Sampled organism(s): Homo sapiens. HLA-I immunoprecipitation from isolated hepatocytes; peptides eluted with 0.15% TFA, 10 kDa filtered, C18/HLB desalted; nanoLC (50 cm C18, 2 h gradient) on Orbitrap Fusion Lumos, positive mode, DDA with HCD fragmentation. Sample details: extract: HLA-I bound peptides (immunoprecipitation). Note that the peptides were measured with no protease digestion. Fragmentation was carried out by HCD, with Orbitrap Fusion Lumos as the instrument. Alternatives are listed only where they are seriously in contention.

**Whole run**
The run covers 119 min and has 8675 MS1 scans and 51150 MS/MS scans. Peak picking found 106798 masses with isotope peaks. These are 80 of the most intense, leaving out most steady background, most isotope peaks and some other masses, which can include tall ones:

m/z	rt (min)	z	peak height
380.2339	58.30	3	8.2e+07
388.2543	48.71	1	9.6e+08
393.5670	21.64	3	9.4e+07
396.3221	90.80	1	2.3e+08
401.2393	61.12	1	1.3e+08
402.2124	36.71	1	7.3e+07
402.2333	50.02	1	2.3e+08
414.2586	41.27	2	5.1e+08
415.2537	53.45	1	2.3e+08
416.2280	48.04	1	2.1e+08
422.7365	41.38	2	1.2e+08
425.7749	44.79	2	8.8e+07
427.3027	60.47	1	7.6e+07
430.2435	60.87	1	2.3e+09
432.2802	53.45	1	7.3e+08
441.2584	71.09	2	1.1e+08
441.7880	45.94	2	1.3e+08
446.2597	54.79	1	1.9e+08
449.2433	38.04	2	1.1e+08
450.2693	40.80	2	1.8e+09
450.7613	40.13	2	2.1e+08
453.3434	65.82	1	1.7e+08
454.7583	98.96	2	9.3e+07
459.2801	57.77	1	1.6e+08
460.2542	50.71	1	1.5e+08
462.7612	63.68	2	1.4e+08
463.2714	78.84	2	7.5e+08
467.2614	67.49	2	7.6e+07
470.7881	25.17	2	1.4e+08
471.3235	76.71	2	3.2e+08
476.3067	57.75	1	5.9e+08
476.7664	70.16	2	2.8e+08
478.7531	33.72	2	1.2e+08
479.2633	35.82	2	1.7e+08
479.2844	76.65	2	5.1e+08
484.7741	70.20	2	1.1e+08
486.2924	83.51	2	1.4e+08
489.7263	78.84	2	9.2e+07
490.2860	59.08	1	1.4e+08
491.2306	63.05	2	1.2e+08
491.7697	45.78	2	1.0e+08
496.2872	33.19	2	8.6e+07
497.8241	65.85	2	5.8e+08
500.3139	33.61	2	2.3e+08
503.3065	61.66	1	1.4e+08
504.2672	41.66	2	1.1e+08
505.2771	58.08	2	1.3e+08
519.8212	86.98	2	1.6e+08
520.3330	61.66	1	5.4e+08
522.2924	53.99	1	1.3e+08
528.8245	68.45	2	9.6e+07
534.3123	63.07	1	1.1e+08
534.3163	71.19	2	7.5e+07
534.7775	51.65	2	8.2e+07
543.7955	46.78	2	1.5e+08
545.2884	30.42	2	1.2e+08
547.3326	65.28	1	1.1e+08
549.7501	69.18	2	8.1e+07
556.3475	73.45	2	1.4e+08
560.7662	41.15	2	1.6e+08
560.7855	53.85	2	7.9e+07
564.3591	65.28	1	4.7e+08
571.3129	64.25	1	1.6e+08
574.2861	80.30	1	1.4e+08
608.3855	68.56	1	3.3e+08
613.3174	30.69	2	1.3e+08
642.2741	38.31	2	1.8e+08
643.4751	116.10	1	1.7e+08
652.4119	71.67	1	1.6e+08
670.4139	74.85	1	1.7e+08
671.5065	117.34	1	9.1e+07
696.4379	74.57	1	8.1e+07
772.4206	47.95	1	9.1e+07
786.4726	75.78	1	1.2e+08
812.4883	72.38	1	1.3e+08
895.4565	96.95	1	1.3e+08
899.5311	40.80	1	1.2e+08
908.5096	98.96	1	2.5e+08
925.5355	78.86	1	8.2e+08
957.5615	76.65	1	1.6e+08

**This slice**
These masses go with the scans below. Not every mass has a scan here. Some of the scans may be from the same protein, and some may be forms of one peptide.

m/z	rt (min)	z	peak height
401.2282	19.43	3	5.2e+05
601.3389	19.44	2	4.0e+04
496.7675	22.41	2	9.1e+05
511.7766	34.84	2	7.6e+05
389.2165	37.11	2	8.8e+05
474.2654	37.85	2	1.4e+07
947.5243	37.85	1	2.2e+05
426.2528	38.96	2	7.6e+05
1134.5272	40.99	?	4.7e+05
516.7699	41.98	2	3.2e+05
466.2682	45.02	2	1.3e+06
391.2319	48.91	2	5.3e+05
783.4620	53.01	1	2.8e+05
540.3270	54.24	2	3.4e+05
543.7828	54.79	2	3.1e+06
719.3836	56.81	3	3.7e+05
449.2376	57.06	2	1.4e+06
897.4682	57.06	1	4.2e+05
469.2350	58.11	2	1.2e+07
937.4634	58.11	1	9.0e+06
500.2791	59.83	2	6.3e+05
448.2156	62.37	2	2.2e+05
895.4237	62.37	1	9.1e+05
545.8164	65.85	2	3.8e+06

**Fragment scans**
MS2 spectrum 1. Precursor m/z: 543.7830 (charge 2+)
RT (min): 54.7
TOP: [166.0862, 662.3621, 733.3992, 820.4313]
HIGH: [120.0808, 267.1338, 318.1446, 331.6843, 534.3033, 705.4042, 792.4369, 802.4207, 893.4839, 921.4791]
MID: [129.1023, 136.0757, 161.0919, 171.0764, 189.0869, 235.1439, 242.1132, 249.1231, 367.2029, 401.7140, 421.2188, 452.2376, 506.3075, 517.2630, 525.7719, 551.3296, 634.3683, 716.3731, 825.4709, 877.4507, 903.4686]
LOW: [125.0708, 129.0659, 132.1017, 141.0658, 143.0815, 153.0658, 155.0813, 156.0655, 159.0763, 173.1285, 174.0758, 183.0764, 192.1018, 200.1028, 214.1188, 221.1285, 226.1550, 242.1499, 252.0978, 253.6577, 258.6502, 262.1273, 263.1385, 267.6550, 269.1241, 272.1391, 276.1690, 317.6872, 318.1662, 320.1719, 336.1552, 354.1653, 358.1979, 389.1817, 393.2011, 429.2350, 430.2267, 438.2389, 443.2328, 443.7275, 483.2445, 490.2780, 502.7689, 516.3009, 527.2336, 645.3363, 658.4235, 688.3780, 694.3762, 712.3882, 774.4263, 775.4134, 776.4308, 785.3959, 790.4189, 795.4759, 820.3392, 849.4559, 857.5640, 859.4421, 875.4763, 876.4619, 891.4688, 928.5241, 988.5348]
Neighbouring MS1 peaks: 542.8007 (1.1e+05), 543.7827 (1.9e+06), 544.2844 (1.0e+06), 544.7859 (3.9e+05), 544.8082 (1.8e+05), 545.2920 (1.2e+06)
Plausible peptides: {"RYTLQASTF": 0.99}
From: Cullin-1 (CUL1, Q13616)
Fragment matches:
mz,ion
120.0808,imm. F
136.0757,imm. Y
141.0658,int AS-18
159.0763,int AS
161.0919,int ST-28
166.0862,y1
171.0764,int ST-18
189.0869,int ST
200.1028,int QA
242.1499,int LQ
249.1231,y2-18
258.6502,b4-18^2+
267.1338,y2
267.6550,b4^2+
320.1719,b2
331.6843,b5^2+
336.1552,y3-18
354.1653,y3
358.1979,b6-18^2+
367.2029,b6^2+
401.7140,b7-18^2+
421.2188,b3
452.2376,b8-18^2+
506.3075,a4
534.3033,b4
634.3683,a5
645.3363,b5-17
662.3621,b5
705.4042,a6
716.3731,b6-17
733.3992,b6
792.4369,a7
802.4207,b7-18
820.4313,b7
893.4839,a8
903.4686,b8-18
921.4791,b8

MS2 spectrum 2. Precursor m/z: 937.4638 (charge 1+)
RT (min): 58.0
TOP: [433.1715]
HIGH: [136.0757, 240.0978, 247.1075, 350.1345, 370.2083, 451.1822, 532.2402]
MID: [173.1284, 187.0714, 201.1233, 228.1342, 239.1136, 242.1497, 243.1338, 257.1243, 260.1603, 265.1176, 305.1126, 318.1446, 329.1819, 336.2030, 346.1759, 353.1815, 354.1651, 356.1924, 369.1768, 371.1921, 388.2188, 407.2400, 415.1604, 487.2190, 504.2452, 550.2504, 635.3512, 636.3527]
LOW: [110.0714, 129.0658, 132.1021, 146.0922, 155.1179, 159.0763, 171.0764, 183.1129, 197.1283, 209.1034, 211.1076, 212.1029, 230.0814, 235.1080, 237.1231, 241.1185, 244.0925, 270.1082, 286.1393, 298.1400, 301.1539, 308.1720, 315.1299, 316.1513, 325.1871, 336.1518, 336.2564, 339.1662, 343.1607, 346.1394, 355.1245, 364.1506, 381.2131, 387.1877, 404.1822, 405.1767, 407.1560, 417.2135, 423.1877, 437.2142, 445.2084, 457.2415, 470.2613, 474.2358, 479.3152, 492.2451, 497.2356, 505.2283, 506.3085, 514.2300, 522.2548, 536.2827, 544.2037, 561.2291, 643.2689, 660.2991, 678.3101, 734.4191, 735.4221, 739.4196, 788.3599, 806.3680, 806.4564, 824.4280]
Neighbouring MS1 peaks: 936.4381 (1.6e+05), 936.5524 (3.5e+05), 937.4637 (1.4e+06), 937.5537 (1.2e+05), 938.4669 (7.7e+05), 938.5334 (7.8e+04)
Plausible peptides: {"DAYTVQQL": 0.99}
From: Cullin-1 (CUL1, Q13616)
Fragment matches:
mz,ion
132.1021,y1
136.0757,imm. Y
159.0763,a2
187.0714,b2
242.1497,y2-18
260.1603,y2
329.1819,int TVQ
350.1345,b3
356.1924,int VQQ
370.2083,y3-18
388.2188,y3
423.1877,a4
433.1715,b4-18
451.1822,b4
457.2415,int TVQQ
470.2613,y4-17
492.2451,int YTVQ
522.2548,a5
532.2402,b5-18
550.2504,b5
660.2991,b6-18
678.3101,b6
788.3599,b7-18
806.3680,b7

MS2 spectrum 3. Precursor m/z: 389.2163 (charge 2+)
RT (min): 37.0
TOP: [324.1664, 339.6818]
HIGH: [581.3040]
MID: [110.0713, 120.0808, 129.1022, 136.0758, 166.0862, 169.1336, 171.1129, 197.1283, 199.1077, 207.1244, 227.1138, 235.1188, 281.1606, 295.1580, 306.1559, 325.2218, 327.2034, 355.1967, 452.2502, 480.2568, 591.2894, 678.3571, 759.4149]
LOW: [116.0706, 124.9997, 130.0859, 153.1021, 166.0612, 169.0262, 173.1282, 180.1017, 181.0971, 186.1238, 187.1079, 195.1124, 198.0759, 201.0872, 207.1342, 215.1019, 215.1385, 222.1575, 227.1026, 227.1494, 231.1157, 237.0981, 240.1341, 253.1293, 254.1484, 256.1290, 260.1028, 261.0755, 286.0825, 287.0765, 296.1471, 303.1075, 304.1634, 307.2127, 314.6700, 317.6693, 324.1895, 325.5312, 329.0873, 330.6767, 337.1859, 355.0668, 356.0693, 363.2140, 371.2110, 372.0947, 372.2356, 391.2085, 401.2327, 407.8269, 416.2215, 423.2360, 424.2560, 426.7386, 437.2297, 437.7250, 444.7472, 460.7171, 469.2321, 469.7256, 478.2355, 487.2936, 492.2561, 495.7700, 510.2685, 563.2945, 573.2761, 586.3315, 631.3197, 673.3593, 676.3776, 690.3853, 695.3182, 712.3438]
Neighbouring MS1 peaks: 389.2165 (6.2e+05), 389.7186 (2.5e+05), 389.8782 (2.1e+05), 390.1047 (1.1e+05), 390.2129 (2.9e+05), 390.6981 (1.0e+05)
Plausible peptides: {"VPTGVPHA": 0.99}
From: Cytochrome P450 2C8 (CYP2C8, P10632)
Fragment matches:
mz,ion
110.0713,imm. H
169.1336,a2
171.1129,int PT-28
181.0971,int PT-18
197.1283,b2
199.1077,int PT
207.1244,int PH-28
227.1138,y2
235.1188,int PH
254.1484,int GVP
256.1290,int PTG
306.1559,y3-18
324.1664,y3
327.2034,a4
330.6767,y7-18^2+
337.1859,b4-18
339.6818,y7^2+
355.1967,b4
391.2085,int GVPH
423.2360,y4
452.2502,int PTGVP
480.2568,y5
563.2945,y6-18
581.3040,y6
678.3571,y7

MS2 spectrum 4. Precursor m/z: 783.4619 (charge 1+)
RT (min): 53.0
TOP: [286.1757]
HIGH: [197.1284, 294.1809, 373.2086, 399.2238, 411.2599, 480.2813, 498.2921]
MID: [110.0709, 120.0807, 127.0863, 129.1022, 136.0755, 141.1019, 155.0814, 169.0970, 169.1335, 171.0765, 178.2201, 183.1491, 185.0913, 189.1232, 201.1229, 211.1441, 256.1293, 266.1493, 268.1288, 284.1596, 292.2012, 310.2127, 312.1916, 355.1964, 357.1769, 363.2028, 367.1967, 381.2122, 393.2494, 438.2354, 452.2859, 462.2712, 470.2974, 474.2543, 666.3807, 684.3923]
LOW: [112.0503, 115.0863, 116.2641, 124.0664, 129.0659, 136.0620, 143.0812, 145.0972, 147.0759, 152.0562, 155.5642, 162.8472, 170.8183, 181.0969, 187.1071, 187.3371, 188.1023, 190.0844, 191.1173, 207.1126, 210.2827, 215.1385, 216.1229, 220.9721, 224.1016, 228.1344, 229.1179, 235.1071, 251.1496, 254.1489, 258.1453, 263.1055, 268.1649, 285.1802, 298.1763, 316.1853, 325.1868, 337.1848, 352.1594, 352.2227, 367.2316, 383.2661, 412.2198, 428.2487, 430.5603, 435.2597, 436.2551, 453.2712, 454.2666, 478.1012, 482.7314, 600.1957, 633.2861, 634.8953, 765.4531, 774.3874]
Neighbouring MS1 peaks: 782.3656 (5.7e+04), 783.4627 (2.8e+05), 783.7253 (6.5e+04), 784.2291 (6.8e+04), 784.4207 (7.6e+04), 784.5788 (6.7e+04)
Plausible peptides: {"VPITSPAV": 0.99}
From: PDZ and LIM domain protein 5 (PDLIM5, Q96HC4)
Fragment matches:
mz,ion
141.1019,int PA-28
169.0970,int PA
169.1335,a2
183.1491,int PI-28
185.0913,int SP
189.1232,y2
197.1284,b2
211.1441,int PI
215.1385,int IT
256.1293,int SPA
268.1649,y3-18
286.1757,y3
294.1809,int PIT-18
310.2127,b3
312.1916,int PIT
355.1964,y4-18
357.1769,int TSPA
373.2086,y4
383.2661,a4
393.2494,b4-18
399.2238,int PITS
411.2599,b4
470.2974,a5
474.2543,y5
480.2813,b5-18
498.2921,b5
666.3807,b7
684.3923,y7
765.4531,precursor-18

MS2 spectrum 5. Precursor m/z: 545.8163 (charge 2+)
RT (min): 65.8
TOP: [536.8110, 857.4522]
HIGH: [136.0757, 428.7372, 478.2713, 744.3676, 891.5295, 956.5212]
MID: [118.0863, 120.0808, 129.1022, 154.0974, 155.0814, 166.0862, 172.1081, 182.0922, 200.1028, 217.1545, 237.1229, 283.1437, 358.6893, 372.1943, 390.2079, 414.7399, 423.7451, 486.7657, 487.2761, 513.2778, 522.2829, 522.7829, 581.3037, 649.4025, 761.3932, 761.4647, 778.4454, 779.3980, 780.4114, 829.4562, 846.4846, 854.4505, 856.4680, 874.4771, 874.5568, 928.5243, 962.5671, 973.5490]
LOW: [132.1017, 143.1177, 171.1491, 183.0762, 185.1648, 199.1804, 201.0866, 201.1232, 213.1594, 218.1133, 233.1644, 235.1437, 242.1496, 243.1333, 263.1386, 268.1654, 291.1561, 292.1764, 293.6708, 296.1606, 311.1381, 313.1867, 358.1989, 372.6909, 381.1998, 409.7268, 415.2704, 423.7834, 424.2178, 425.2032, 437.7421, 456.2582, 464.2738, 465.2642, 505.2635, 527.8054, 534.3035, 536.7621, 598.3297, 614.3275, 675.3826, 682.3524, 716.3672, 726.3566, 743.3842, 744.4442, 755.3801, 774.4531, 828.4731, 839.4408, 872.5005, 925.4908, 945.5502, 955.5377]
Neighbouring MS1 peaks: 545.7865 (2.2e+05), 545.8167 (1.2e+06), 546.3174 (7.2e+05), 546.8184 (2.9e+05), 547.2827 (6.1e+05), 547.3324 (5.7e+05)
Plausible peptides: {"QAIERYLVV": 0.99}
From: E3 ubiquitin-protein ligase TRIP12 (TRIP12, Q14669)
Fragment matches:
mz,ion
118.0863,y1
136.0757,imm. Y
172.1081,a2
182.0922,b2-18
183.0762,b2-17
185.1648,int LV-28
200.1028,b2
213.1594,int LV
217.1545,y2
243.1333,int IE
291.1561,b5-17^2+
296.1606,b3-17
313.1867,b3
372.1943,b6-18^2+
372.6909,b6-17^2+
381.1998,b6^2+
424.2178,b4-18
425.2032,b4-17
428.7372,b7-18^2+
437.7421,b7^2+
478.2713,b8-18^2+
487.2761,b8^2+
536.8110,precursor-18^2+
581.3037,b5-17
598.3297,b5
649.4025,y5
743.3842,b6-18
744.3676,b6-17
761.3932,b6
778.4454,y6
846.4846,a7
856.4680,b7-18
857.4522,b7-17
874.4771,b7
891.5295,y7
945.5502,a8
955.5377,b8-18
956.5212,b8-17
962.5671,y8
973.5490,b8

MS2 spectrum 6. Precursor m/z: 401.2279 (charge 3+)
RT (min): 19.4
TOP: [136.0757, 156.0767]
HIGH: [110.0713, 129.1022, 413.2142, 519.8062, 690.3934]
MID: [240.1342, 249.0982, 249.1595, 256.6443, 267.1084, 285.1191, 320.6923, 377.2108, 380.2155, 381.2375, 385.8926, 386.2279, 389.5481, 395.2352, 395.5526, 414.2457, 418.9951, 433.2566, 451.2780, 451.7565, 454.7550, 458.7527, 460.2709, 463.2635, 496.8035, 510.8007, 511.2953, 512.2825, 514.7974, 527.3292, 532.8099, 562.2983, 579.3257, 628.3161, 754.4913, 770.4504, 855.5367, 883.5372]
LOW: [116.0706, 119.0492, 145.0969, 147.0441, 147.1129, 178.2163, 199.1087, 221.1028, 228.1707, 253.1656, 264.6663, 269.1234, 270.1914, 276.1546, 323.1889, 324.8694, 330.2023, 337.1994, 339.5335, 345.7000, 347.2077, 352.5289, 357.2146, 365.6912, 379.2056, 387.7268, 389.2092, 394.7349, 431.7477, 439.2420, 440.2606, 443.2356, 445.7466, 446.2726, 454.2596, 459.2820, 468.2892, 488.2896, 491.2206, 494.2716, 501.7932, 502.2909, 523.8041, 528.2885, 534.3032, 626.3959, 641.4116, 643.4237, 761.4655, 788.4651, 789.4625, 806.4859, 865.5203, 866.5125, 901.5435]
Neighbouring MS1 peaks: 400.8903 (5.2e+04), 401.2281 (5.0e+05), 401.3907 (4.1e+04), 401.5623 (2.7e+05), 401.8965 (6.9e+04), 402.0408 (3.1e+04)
Plausible peptides: {"YIREKVKEH": 0.99}
From: Cytochrome P450 2C8 (CYP2C8, P10632)
Fragment matches:
mz,ion
110.0713,imm. H
136.0757,imm. Y
156.0767,y1
228.1707,int KV
249.1595,a2
256.6443,y4^2+
267.1084,y2-18
270.1914,int IR
285.1191,y2
320.6923,y5^2+
345.7000,b5^2+
357.2146,int EKV
386.2279,b6-18^2+
395.2352,b6^2+
395.5526,precursor-17^3+
413.2142,y3
414.2457,int REK
433.2566,b3
454.2596,y7-18^2+
454.7550,y7-17^2+
459.2820,b7^2+
463.2635,y7^2+
494.2716,y4-18
510.8007,y8-18^2+
511.2953,y8-17^2+
512.2825,y4
514.7974,b8-18^2+
519.8062,y8^2+
523.8041,b8^2+
527.3292,int IREK
534.3032,a4
562.2983,b4
690.3934,b5
761.4655,a6
789.4625,b6

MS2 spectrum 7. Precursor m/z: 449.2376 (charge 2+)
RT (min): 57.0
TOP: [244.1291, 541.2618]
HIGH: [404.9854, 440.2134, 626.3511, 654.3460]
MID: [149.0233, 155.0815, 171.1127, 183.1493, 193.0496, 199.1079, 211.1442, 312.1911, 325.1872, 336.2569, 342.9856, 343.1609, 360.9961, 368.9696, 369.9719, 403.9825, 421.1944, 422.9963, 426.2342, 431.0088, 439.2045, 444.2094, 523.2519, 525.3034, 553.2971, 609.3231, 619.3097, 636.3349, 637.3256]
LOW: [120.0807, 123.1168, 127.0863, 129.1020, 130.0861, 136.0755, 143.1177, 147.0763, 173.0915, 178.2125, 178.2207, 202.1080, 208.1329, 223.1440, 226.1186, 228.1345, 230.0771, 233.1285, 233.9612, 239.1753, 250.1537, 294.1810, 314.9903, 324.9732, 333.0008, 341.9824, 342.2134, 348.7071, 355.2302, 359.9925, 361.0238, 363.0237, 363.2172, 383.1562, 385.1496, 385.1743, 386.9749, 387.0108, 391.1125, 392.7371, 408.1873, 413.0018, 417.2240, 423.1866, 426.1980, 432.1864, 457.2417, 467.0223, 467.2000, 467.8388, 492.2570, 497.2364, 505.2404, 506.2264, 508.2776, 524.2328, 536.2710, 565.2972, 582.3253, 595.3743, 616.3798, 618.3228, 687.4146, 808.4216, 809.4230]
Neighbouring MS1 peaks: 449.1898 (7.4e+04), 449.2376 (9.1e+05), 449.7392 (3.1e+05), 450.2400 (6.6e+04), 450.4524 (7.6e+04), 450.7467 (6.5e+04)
Plausible peptides: {"TPINDLPGA": 0.99}
From: Gamma-adducin (ADD3, Q9UEY8)
Fragment matches:
mz,ion
147.0763,y2
171.1127,a2
199.1079,b2
226.1186,y3-18
244.1291,y3
294.1810,b3-18
312.1911,b3
325.1872,int PIN
343.1609,int IND
426.2342,b4
440.2134,int PIND
523.2519,b5-18
524.2328,b5-17
541.2618,b5
553.2971,int PINDL
626.3511,a6
636.3349,b6-18
637.3256,b6-17
654.3460,b6
808.4216,b8

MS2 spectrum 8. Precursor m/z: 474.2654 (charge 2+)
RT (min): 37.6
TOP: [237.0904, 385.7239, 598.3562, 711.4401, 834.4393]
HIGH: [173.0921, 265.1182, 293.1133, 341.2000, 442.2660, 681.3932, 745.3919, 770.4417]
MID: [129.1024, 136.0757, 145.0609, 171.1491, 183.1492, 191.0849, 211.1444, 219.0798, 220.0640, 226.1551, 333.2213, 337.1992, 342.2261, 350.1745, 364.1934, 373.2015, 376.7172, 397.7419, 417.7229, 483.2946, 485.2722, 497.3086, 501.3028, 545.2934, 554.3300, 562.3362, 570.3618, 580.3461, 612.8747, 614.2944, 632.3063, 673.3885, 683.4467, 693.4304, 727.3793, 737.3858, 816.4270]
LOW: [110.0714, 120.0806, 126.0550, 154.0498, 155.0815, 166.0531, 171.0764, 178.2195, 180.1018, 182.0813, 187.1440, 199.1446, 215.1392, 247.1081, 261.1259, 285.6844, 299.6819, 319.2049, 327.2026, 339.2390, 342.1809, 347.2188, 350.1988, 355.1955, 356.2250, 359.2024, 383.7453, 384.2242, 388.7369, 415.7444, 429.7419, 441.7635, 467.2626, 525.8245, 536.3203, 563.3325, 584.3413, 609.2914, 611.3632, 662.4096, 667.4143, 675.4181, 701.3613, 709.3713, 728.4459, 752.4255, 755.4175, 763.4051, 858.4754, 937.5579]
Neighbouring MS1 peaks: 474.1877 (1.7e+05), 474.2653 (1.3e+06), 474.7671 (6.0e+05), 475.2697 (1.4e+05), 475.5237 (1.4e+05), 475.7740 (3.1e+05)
Plausible peptides: {"IPKGTTIM[+15.9949]A": 0.99}
From: Cytochrome P450 2C8 (CYP2C8, P10632)
Fragment matches:
mz,ion
173.0921,y2-64
183.1492,a2
211.1444,b2
219.0798,y2-18
237.0904,y2
299.6819,b6^2+
339.2390,b3
347.2188,b7-18^2+
350.1745,y3
356.2250,b7^2+
384.2242,int PKGT
385.7239,y8-64^2+
417.7229,y8^2+
429.7419,b8^2+
442.2660,precursor-64^2+
485.2722,int PKGTT
497.3086,b5
545.2934,y6-64
570.3618,a6
580.3461,b6-18
598.3562,b6
609.2914,y6
673.3885,y7-64
683.4467,a7
693.4304,b7-18
711.4401,b7
737.3858,y7
770.4417,y8-64
816.4270,y8-18
834.4393,y8
858.4754,b8

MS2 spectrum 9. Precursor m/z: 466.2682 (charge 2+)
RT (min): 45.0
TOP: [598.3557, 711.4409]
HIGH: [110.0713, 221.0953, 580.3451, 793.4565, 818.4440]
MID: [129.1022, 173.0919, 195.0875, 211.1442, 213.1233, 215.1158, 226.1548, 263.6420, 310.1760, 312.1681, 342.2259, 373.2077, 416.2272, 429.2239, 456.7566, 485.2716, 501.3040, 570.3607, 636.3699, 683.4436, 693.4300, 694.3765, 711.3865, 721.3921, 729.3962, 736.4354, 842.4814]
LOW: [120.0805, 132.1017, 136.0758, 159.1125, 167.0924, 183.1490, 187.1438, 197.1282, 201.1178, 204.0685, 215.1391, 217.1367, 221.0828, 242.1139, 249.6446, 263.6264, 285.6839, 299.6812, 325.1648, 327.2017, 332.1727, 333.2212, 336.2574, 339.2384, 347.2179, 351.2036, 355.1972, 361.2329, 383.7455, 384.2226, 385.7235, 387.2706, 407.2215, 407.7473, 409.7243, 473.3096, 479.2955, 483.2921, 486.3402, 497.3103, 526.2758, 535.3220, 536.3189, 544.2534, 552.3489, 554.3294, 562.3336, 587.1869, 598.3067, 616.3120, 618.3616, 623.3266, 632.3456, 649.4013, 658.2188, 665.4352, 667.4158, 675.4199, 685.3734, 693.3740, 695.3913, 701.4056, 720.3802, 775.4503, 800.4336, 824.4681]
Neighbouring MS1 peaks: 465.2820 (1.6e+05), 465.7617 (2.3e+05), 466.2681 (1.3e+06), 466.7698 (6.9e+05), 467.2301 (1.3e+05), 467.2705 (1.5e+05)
Against scan 8, the neutral mass is about 15.99 Da lighter. The peaks in common include that scan's b2, b3, b5, b6, b6^2+ and b7. Moved by the same mass, divided by the ion's charge: scan 8's b8 to 842.4814, y2 to 221.0953, y7 to 721.3921, y8 to 818.4440, y8^2+ to 409.7243.
Plausible peptides: {"IPKGTTIMA": 0.99}
From: Cytochrome P450 2C8 (CYP2C8, P10632)
Fragment matches:
mz,ion
183.1490,a2
187.1438,int TI-28
197.1282,int TI-18
211.1442,b2
215.1391,int TI
221.0953,y2
226.1548,int PK
299.6812,b6^2+
339.2384,b3
347.2179,b7-18^2+
373.2077,int GTTI
384.2226,int PKGT
409.7243,y8^2+
479.2955,b5-18
485.2716,int PKGTT
497.3103,b5
570.3607,a6
580.3451,b6-18
598.3557,b6
683.4436,a7
693.4300,b7-18
711.4409,b7
721.3921,y7
800.4336,y8-18
818.4440,y8
824.4681,b8-18
842.4814,b8

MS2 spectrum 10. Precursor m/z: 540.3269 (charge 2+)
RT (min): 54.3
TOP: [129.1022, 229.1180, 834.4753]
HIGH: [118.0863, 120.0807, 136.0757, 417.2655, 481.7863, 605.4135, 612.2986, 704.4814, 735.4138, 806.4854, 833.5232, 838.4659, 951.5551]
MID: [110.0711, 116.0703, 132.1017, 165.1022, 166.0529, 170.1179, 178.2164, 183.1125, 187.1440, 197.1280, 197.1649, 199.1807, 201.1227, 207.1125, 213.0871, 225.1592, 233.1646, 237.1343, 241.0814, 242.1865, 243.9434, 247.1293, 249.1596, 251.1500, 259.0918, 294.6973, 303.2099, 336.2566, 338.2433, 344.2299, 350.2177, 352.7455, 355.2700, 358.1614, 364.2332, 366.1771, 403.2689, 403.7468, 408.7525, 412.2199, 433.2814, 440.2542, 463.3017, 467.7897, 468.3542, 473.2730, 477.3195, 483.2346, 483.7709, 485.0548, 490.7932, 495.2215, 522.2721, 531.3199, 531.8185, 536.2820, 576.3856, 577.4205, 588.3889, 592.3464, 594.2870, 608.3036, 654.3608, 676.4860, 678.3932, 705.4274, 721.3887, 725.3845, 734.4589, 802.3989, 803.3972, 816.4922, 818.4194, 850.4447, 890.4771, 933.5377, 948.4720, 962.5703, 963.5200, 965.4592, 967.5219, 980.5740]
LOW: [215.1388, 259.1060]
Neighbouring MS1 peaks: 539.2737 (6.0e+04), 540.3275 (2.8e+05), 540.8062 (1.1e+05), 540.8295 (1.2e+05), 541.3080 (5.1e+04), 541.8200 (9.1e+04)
Plausible peptides: {"KLLLHVEEV": 0.99}
From: Guanylate-binding protein 7 (GBP7, Q8N8V2)
Fragment matches:
mz,ion
110.0711,imm. H
118.0863,y1
225.1592,b2-17
229.1180,y2-18
237.1343,int HV
241.0814,int EE-18
242.1865,b2
247.1293,y2
251.1500,int LH
259.0918,int EE
294.6973,b5-17^2+
303.2099,b5^2+
338.2433,b3-17
344.2299,b6-17^2+
350.2177,int LHV
352.7455,b6^2+
355.2700,b3
358.1614,y3-18
364.2332,int LLH
366.1771,int HVE
408.7525,b7-17^2+
417.2655,b7^2+
463.3017,int LLHV
468.3542,b4
473.2730,b8-17^2+
477.3195,int LLLH
481.7863,b8^2+
495.2215,int HVEE
531.3199,precursor-18^2+
531.8185,precursor-17^2+
577.4205,a5
588.3889,b5-17
594.2870,y5-18
605.4135,b5
612.2986,y5
676.4860,a6
704.4814,b6
725.3845,y6
816.4922,b7-17
833.5232,b7
838.4659,y7
933.5377,y8-18
951.5551,y8
962.5703,b8

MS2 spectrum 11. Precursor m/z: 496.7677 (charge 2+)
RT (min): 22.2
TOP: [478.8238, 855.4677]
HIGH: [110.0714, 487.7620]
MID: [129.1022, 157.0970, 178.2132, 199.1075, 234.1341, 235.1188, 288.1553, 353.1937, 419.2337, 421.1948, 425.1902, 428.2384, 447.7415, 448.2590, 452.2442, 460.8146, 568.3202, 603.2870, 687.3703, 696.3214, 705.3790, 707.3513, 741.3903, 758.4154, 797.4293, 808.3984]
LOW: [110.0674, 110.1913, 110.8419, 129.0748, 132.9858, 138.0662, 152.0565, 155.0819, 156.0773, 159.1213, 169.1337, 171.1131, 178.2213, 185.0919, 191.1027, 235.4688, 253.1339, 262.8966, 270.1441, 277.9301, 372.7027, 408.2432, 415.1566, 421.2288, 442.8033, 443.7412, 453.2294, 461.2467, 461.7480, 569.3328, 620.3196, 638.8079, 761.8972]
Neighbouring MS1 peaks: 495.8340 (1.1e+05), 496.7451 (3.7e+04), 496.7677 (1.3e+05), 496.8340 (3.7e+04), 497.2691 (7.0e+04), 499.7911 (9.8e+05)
Plausible peptides: {"HPNRTVPTA": 0.99}
From: Protein CNPPD1 (CNPPD1, Q9BV87)
Fragment matches:
mz,ion
110.0714,imm. H
171.1131,int PT-28
191.1027,y2
199.1075,int PT
235.1188,b2
253.1339,b4^2+
270.1441,y3-18
288.1553,y3
353.1937,b6^2+
419.2337,y8-18^2+
428.2384,y8^2+
452.2442,b8^2+
487.7620,precursor-18^2+
568.3202,int PNRTV
687.3703,b6-18
705.3790,b6
741.3903,y7-17
758.4154,y7
855.4677,y8

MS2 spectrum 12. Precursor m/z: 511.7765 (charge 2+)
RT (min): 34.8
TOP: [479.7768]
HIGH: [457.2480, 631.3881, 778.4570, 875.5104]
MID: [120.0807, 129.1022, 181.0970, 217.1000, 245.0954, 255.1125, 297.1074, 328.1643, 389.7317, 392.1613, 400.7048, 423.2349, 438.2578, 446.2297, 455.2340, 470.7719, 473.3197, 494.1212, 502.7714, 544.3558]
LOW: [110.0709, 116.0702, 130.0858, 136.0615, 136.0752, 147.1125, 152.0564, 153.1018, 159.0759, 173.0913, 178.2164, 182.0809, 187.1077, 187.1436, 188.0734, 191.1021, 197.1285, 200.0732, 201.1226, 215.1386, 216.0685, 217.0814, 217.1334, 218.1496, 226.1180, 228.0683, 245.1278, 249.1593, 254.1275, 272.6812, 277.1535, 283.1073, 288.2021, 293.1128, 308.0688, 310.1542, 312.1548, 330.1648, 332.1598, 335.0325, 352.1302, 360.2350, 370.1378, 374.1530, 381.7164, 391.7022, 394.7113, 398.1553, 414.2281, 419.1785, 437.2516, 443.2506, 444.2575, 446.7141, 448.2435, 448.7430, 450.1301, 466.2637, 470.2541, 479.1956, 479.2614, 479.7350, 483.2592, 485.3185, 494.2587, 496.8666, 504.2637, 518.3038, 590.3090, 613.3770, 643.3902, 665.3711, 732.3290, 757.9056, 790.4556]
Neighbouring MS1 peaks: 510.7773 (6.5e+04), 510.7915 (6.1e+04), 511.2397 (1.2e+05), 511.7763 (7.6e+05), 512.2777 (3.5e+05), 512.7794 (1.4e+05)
Plausible peptides: {"M[+15.9949]PFSAGKRI": 0.99}
From: Cytochrome P450 2C8 (CYP2C8, P10632) (or a close relative)
Fragment matches:
mz,ion
120.0807,imm. F
181.0970,b2-64
217.1000,a2
245.0954,b2
272.6812,y5^2+
288.2021,y2
328.1643,b3-64
332.1598,int PFS
374.1530,b3-18
389.7317,y7^2+
392.1613,b3
438.2578,y8^2+
446.2297,b8^2+
473.3197,y4
479.1956,b4
479.7768,precursor-64^2+
502.7714,precursor-18^2+
544.3558,y5
613.3770,y6-18
631.3881,y6
778.4570,y7
875.5104,y8

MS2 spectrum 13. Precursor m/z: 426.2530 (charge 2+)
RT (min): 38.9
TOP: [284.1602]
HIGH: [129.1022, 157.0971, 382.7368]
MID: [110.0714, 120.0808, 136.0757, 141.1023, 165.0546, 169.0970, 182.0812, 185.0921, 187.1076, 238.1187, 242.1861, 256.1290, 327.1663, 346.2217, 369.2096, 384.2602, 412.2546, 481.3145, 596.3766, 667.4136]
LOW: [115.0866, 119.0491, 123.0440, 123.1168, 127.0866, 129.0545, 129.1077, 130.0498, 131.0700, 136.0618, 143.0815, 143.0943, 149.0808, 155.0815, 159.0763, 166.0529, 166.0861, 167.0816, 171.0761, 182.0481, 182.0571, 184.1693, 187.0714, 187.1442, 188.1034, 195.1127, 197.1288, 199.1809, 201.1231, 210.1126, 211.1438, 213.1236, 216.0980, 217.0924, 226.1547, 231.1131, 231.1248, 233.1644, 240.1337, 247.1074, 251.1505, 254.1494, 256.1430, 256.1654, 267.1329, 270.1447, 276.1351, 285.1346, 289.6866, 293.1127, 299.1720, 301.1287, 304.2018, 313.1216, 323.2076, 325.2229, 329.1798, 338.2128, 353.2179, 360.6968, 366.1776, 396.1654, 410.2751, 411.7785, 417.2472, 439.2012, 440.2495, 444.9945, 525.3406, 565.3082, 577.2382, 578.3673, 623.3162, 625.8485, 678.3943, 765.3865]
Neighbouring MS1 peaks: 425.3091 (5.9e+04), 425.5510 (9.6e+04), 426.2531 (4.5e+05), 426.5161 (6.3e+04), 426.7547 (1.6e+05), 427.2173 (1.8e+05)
Plausible peptides: {"SPAALKPPA": 0.99}
From: Bridge-like lipid transfer protein family member 3A (BLTP3A, Q6BDS2)
Fragment matches:
mz,ion
115.0866,int AA-28
143.0815,int AA
157.0971,a2
167.0816,b2-18
169.0970,y2-18
185.0921,b2
187.1076,y2
195.1127,int PP
226.1547,int KP
238.1187,b3-18
240.1337,int PAA
242.1861,int LK
256.1290,b3
256.1654,int AAL
284.1602,y3
299.1720,a4
323.2076,int KPP
327.1663,b4
353.2179,int PAAL
382.7368,y8^2+
384.2602,int AALK
410.2751,int ALKP
412.2546,y4
417.2472,precursor-18^2+
440.2495,b5
481.3145,int PAALK
525.3406,y5
578.3673,int PAALKP
596.3766,y6
667.4136,y7

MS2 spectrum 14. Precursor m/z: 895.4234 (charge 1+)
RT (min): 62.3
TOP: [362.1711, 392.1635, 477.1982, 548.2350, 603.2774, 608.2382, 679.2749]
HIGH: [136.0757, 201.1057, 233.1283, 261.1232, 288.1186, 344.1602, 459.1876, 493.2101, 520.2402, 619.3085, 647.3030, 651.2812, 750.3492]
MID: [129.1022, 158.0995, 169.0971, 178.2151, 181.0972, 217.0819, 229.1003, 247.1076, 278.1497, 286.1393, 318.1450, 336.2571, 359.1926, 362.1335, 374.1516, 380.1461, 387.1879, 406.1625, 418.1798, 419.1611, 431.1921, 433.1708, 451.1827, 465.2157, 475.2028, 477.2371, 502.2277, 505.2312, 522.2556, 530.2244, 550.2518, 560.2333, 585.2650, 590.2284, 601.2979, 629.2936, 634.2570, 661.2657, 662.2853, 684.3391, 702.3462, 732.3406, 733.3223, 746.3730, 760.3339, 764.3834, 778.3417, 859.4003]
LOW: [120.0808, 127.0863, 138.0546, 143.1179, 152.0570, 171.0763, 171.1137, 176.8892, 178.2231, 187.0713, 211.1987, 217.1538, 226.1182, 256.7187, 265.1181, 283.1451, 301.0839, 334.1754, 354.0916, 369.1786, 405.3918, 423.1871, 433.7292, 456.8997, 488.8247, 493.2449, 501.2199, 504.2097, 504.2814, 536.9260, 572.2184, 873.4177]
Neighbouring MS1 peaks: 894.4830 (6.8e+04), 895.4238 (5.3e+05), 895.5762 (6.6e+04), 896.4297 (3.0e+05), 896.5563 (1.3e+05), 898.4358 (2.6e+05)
Plausible peptides: {"MPYTDAVV": 0.99}
From: Cytochrome P450 2C8 (CYP2C8, P10632) (or a close relative)
Fragment matches:
mz,ion
136.0757,imm. Y
201.1057,a2
217.1538,y2
229.1003,b2
286.1393,int DAV
288.1186,int TDA
344.1602,int PYT-18
362.1335,int YTD-18
362.1711,int PYT
380.1461,int YTD
387.1879,int TDAV
392.1635,b3
451.1827,int YTDA
465.2157,a4
475.2028,b4-18
477.1982,int PYTD
493.2101,b4
548.2350,int PYTDA
590.2284,b5-18
608.2382,b5
647.3030,int PYTDAV
651.2812,a6
661.2657,b6-18
679.2749,b6
746.3730,y7-18
750.3492,a7
760.3339,b7-18
764.3834,y7
778.3417,b7

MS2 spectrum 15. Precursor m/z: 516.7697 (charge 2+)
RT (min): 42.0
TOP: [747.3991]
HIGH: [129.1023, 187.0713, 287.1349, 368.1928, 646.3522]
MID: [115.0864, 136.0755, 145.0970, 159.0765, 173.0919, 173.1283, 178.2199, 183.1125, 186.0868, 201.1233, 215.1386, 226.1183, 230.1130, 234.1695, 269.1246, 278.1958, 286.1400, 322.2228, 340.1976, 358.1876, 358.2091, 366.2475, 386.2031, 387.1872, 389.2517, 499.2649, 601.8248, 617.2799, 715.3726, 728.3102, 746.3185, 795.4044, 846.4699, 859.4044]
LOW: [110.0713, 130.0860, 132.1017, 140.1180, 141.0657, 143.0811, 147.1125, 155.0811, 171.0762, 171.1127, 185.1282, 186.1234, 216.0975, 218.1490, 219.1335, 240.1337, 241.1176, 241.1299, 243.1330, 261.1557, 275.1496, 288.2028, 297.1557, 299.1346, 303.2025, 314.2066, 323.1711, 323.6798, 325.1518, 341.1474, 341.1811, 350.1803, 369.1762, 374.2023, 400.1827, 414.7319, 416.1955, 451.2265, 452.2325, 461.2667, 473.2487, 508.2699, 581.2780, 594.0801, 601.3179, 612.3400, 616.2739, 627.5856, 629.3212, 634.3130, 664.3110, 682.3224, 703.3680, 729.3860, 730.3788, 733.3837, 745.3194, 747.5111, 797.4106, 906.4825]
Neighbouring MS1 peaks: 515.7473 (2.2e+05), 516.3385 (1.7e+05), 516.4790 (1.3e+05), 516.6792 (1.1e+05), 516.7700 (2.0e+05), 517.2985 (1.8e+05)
Plausible peptides: {"DAVTQETRI": 0.99}
From: Protein TALPID3 (KIAA0586, Q9BVV6)
Fragment matches:
mz,ion
132.1017,y1
159.0765,a2
187.0713,b2
286.1400,b3
288.2028,y2
323.6798,y5^2+
369.1762,b4-18
374.2023,y6^2+
387.1872,b4
389.2517,y3
414.7319,y7-18^2+
451.2265,b8^2+
629.3212,y5-17
646.3522,y5
728.3102,b7-17
729.3860,y6-18
730.3788,y6-17
747.3991,y6
846.4699,y7

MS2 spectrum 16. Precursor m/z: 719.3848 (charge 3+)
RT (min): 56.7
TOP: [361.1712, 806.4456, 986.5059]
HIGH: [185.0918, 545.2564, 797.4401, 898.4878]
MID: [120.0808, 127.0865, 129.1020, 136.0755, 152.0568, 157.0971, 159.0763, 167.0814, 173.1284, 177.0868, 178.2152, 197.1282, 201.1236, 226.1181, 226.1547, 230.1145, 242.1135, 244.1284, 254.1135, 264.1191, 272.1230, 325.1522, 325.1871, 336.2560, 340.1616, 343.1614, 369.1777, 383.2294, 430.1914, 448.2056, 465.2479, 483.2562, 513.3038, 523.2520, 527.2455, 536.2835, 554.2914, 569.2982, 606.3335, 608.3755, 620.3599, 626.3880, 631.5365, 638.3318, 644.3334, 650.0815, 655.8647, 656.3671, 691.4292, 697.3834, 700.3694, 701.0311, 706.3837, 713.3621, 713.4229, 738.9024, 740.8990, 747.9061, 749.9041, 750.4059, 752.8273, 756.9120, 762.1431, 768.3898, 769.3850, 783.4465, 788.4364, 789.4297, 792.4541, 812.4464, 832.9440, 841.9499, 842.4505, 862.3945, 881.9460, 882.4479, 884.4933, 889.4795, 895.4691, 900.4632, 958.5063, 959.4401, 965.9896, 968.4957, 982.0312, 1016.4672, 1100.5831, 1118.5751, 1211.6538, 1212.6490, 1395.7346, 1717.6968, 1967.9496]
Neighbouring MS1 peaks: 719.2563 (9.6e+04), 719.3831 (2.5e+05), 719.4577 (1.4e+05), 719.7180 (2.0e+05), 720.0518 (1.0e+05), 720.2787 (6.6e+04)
Plausible peptides: {"APRPFGSVSSPKVTSIPSPSSA": 0.99}
From: PDZ and LIM domain protein 5 (PDLIM5, Q96HC4)
Fragment matches:
mz,ion
120.0808,imm. F
157.0971,int SP-28
159.0763,y2-18
167.0814,int SP-18
173.1284,int VT-28
177.0868,y2
185.0918,int SP
201.1236,int VT
226.1181,int GSV-18
226.1547,int PK
244.1284,int GSV
254.1135,int SSP-18
264.1191,y3
272.1230,int SSP
343.1614,y4-18
361.1712,y4
369.1777,int PSPS
430.1914,y5-18
448.2056,y5
513.3038,int PKVTS
527.2455,y6-18
545.2564,y6
606.3335,b12^2+
626.3880,int PKVTSI
655.8647,b13^2+
656.3671,b13^2+ 13C
697.3834,b14-18^2+
706.3837,b14^2+
740.8990,b15-18^2+
749.9041,b15^2+
750.4059,b15^2+ 13C
797.4401,b16-18^2+
806.4456,b16^2+
812.4464,b8
882.4479,b9-17
889.4795,b18-18^2+
898.4878,b18^2+
958.5063,a10
968.4957,b10-18
986.5059,b10
1211.6538,b12
1212.6490,b12 13C

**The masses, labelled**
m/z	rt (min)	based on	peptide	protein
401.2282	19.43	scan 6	YIREKVKEH	CYP2C8
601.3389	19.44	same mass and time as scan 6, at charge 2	YIREKVKEH	CYP2C8
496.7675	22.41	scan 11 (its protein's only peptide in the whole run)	HPNRTVPTA	CNPPD1 (rests on one peptide)
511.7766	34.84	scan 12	M[+15.9949]PFSAGKRI	CYP2C8 (or a close relative)
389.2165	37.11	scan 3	VPTGVPHA	CYP2C8
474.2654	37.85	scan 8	IPKGTTIM[+15.9949]A	CYP2C8
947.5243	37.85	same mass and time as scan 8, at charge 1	IPKGTTIM[+15.9949]A	CYP2C8
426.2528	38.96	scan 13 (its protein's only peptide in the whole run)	SPAALKPPA	BLTP3A (rests on one peptide)
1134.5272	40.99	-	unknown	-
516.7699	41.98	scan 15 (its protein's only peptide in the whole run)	DAVTQETRI	KIAA0586 (rests on one peptide)
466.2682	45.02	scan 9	IPKGTTIMA	CYP2C8
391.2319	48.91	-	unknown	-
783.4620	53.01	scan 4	VPITSPAV	PDLIM5
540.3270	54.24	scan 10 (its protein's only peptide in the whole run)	KLLLHVEEV	GBP7 (rests on one peptide)
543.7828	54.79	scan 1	RYTLQASTF	CUL1
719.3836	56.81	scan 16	APRPFGSVSSPKVTSIPSPSSA	PDLIM5
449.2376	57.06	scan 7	TPINDLPGA	ADD3
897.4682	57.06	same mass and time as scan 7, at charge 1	TPINDLPGA	ADD3
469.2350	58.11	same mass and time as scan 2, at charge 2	DAYTVQQL	CUL1
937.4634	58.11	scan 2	DAYTVQQL	CUL1
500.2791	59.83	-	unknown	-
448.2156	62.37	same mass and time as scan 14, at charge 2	MPYTDAVV	CYP2C8 (or a close relative)
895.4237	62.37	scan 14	MPYTDAVV	CYP2C8 (or a close relative)
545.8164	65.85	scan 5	QAIERYLVV	TRIP12

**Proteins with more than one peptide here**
- Scans 1 and 2: 2 peptides of Cullin-1 (CUL1, Q13616). These scans cover residues 598-606 and 618-625 of its 776 residues.
- Scans 3, 6, 8, 9, 12 and 14: 5 peptides of Cytochrome P450 2C8 (CYP2C8, P10632). These scans cover residues 243-251, 345-352, 362-369, 381-389 and 426-434 of its 490 residues. 2 of the peptides could also come from a close relative.
- Scans 4 and 16: 2 peptides of PDZ and LIM domain protein 5 (PDLIM5, Q96HC4). These scans cover residues 107-114 and 128-149 of its 596 residues.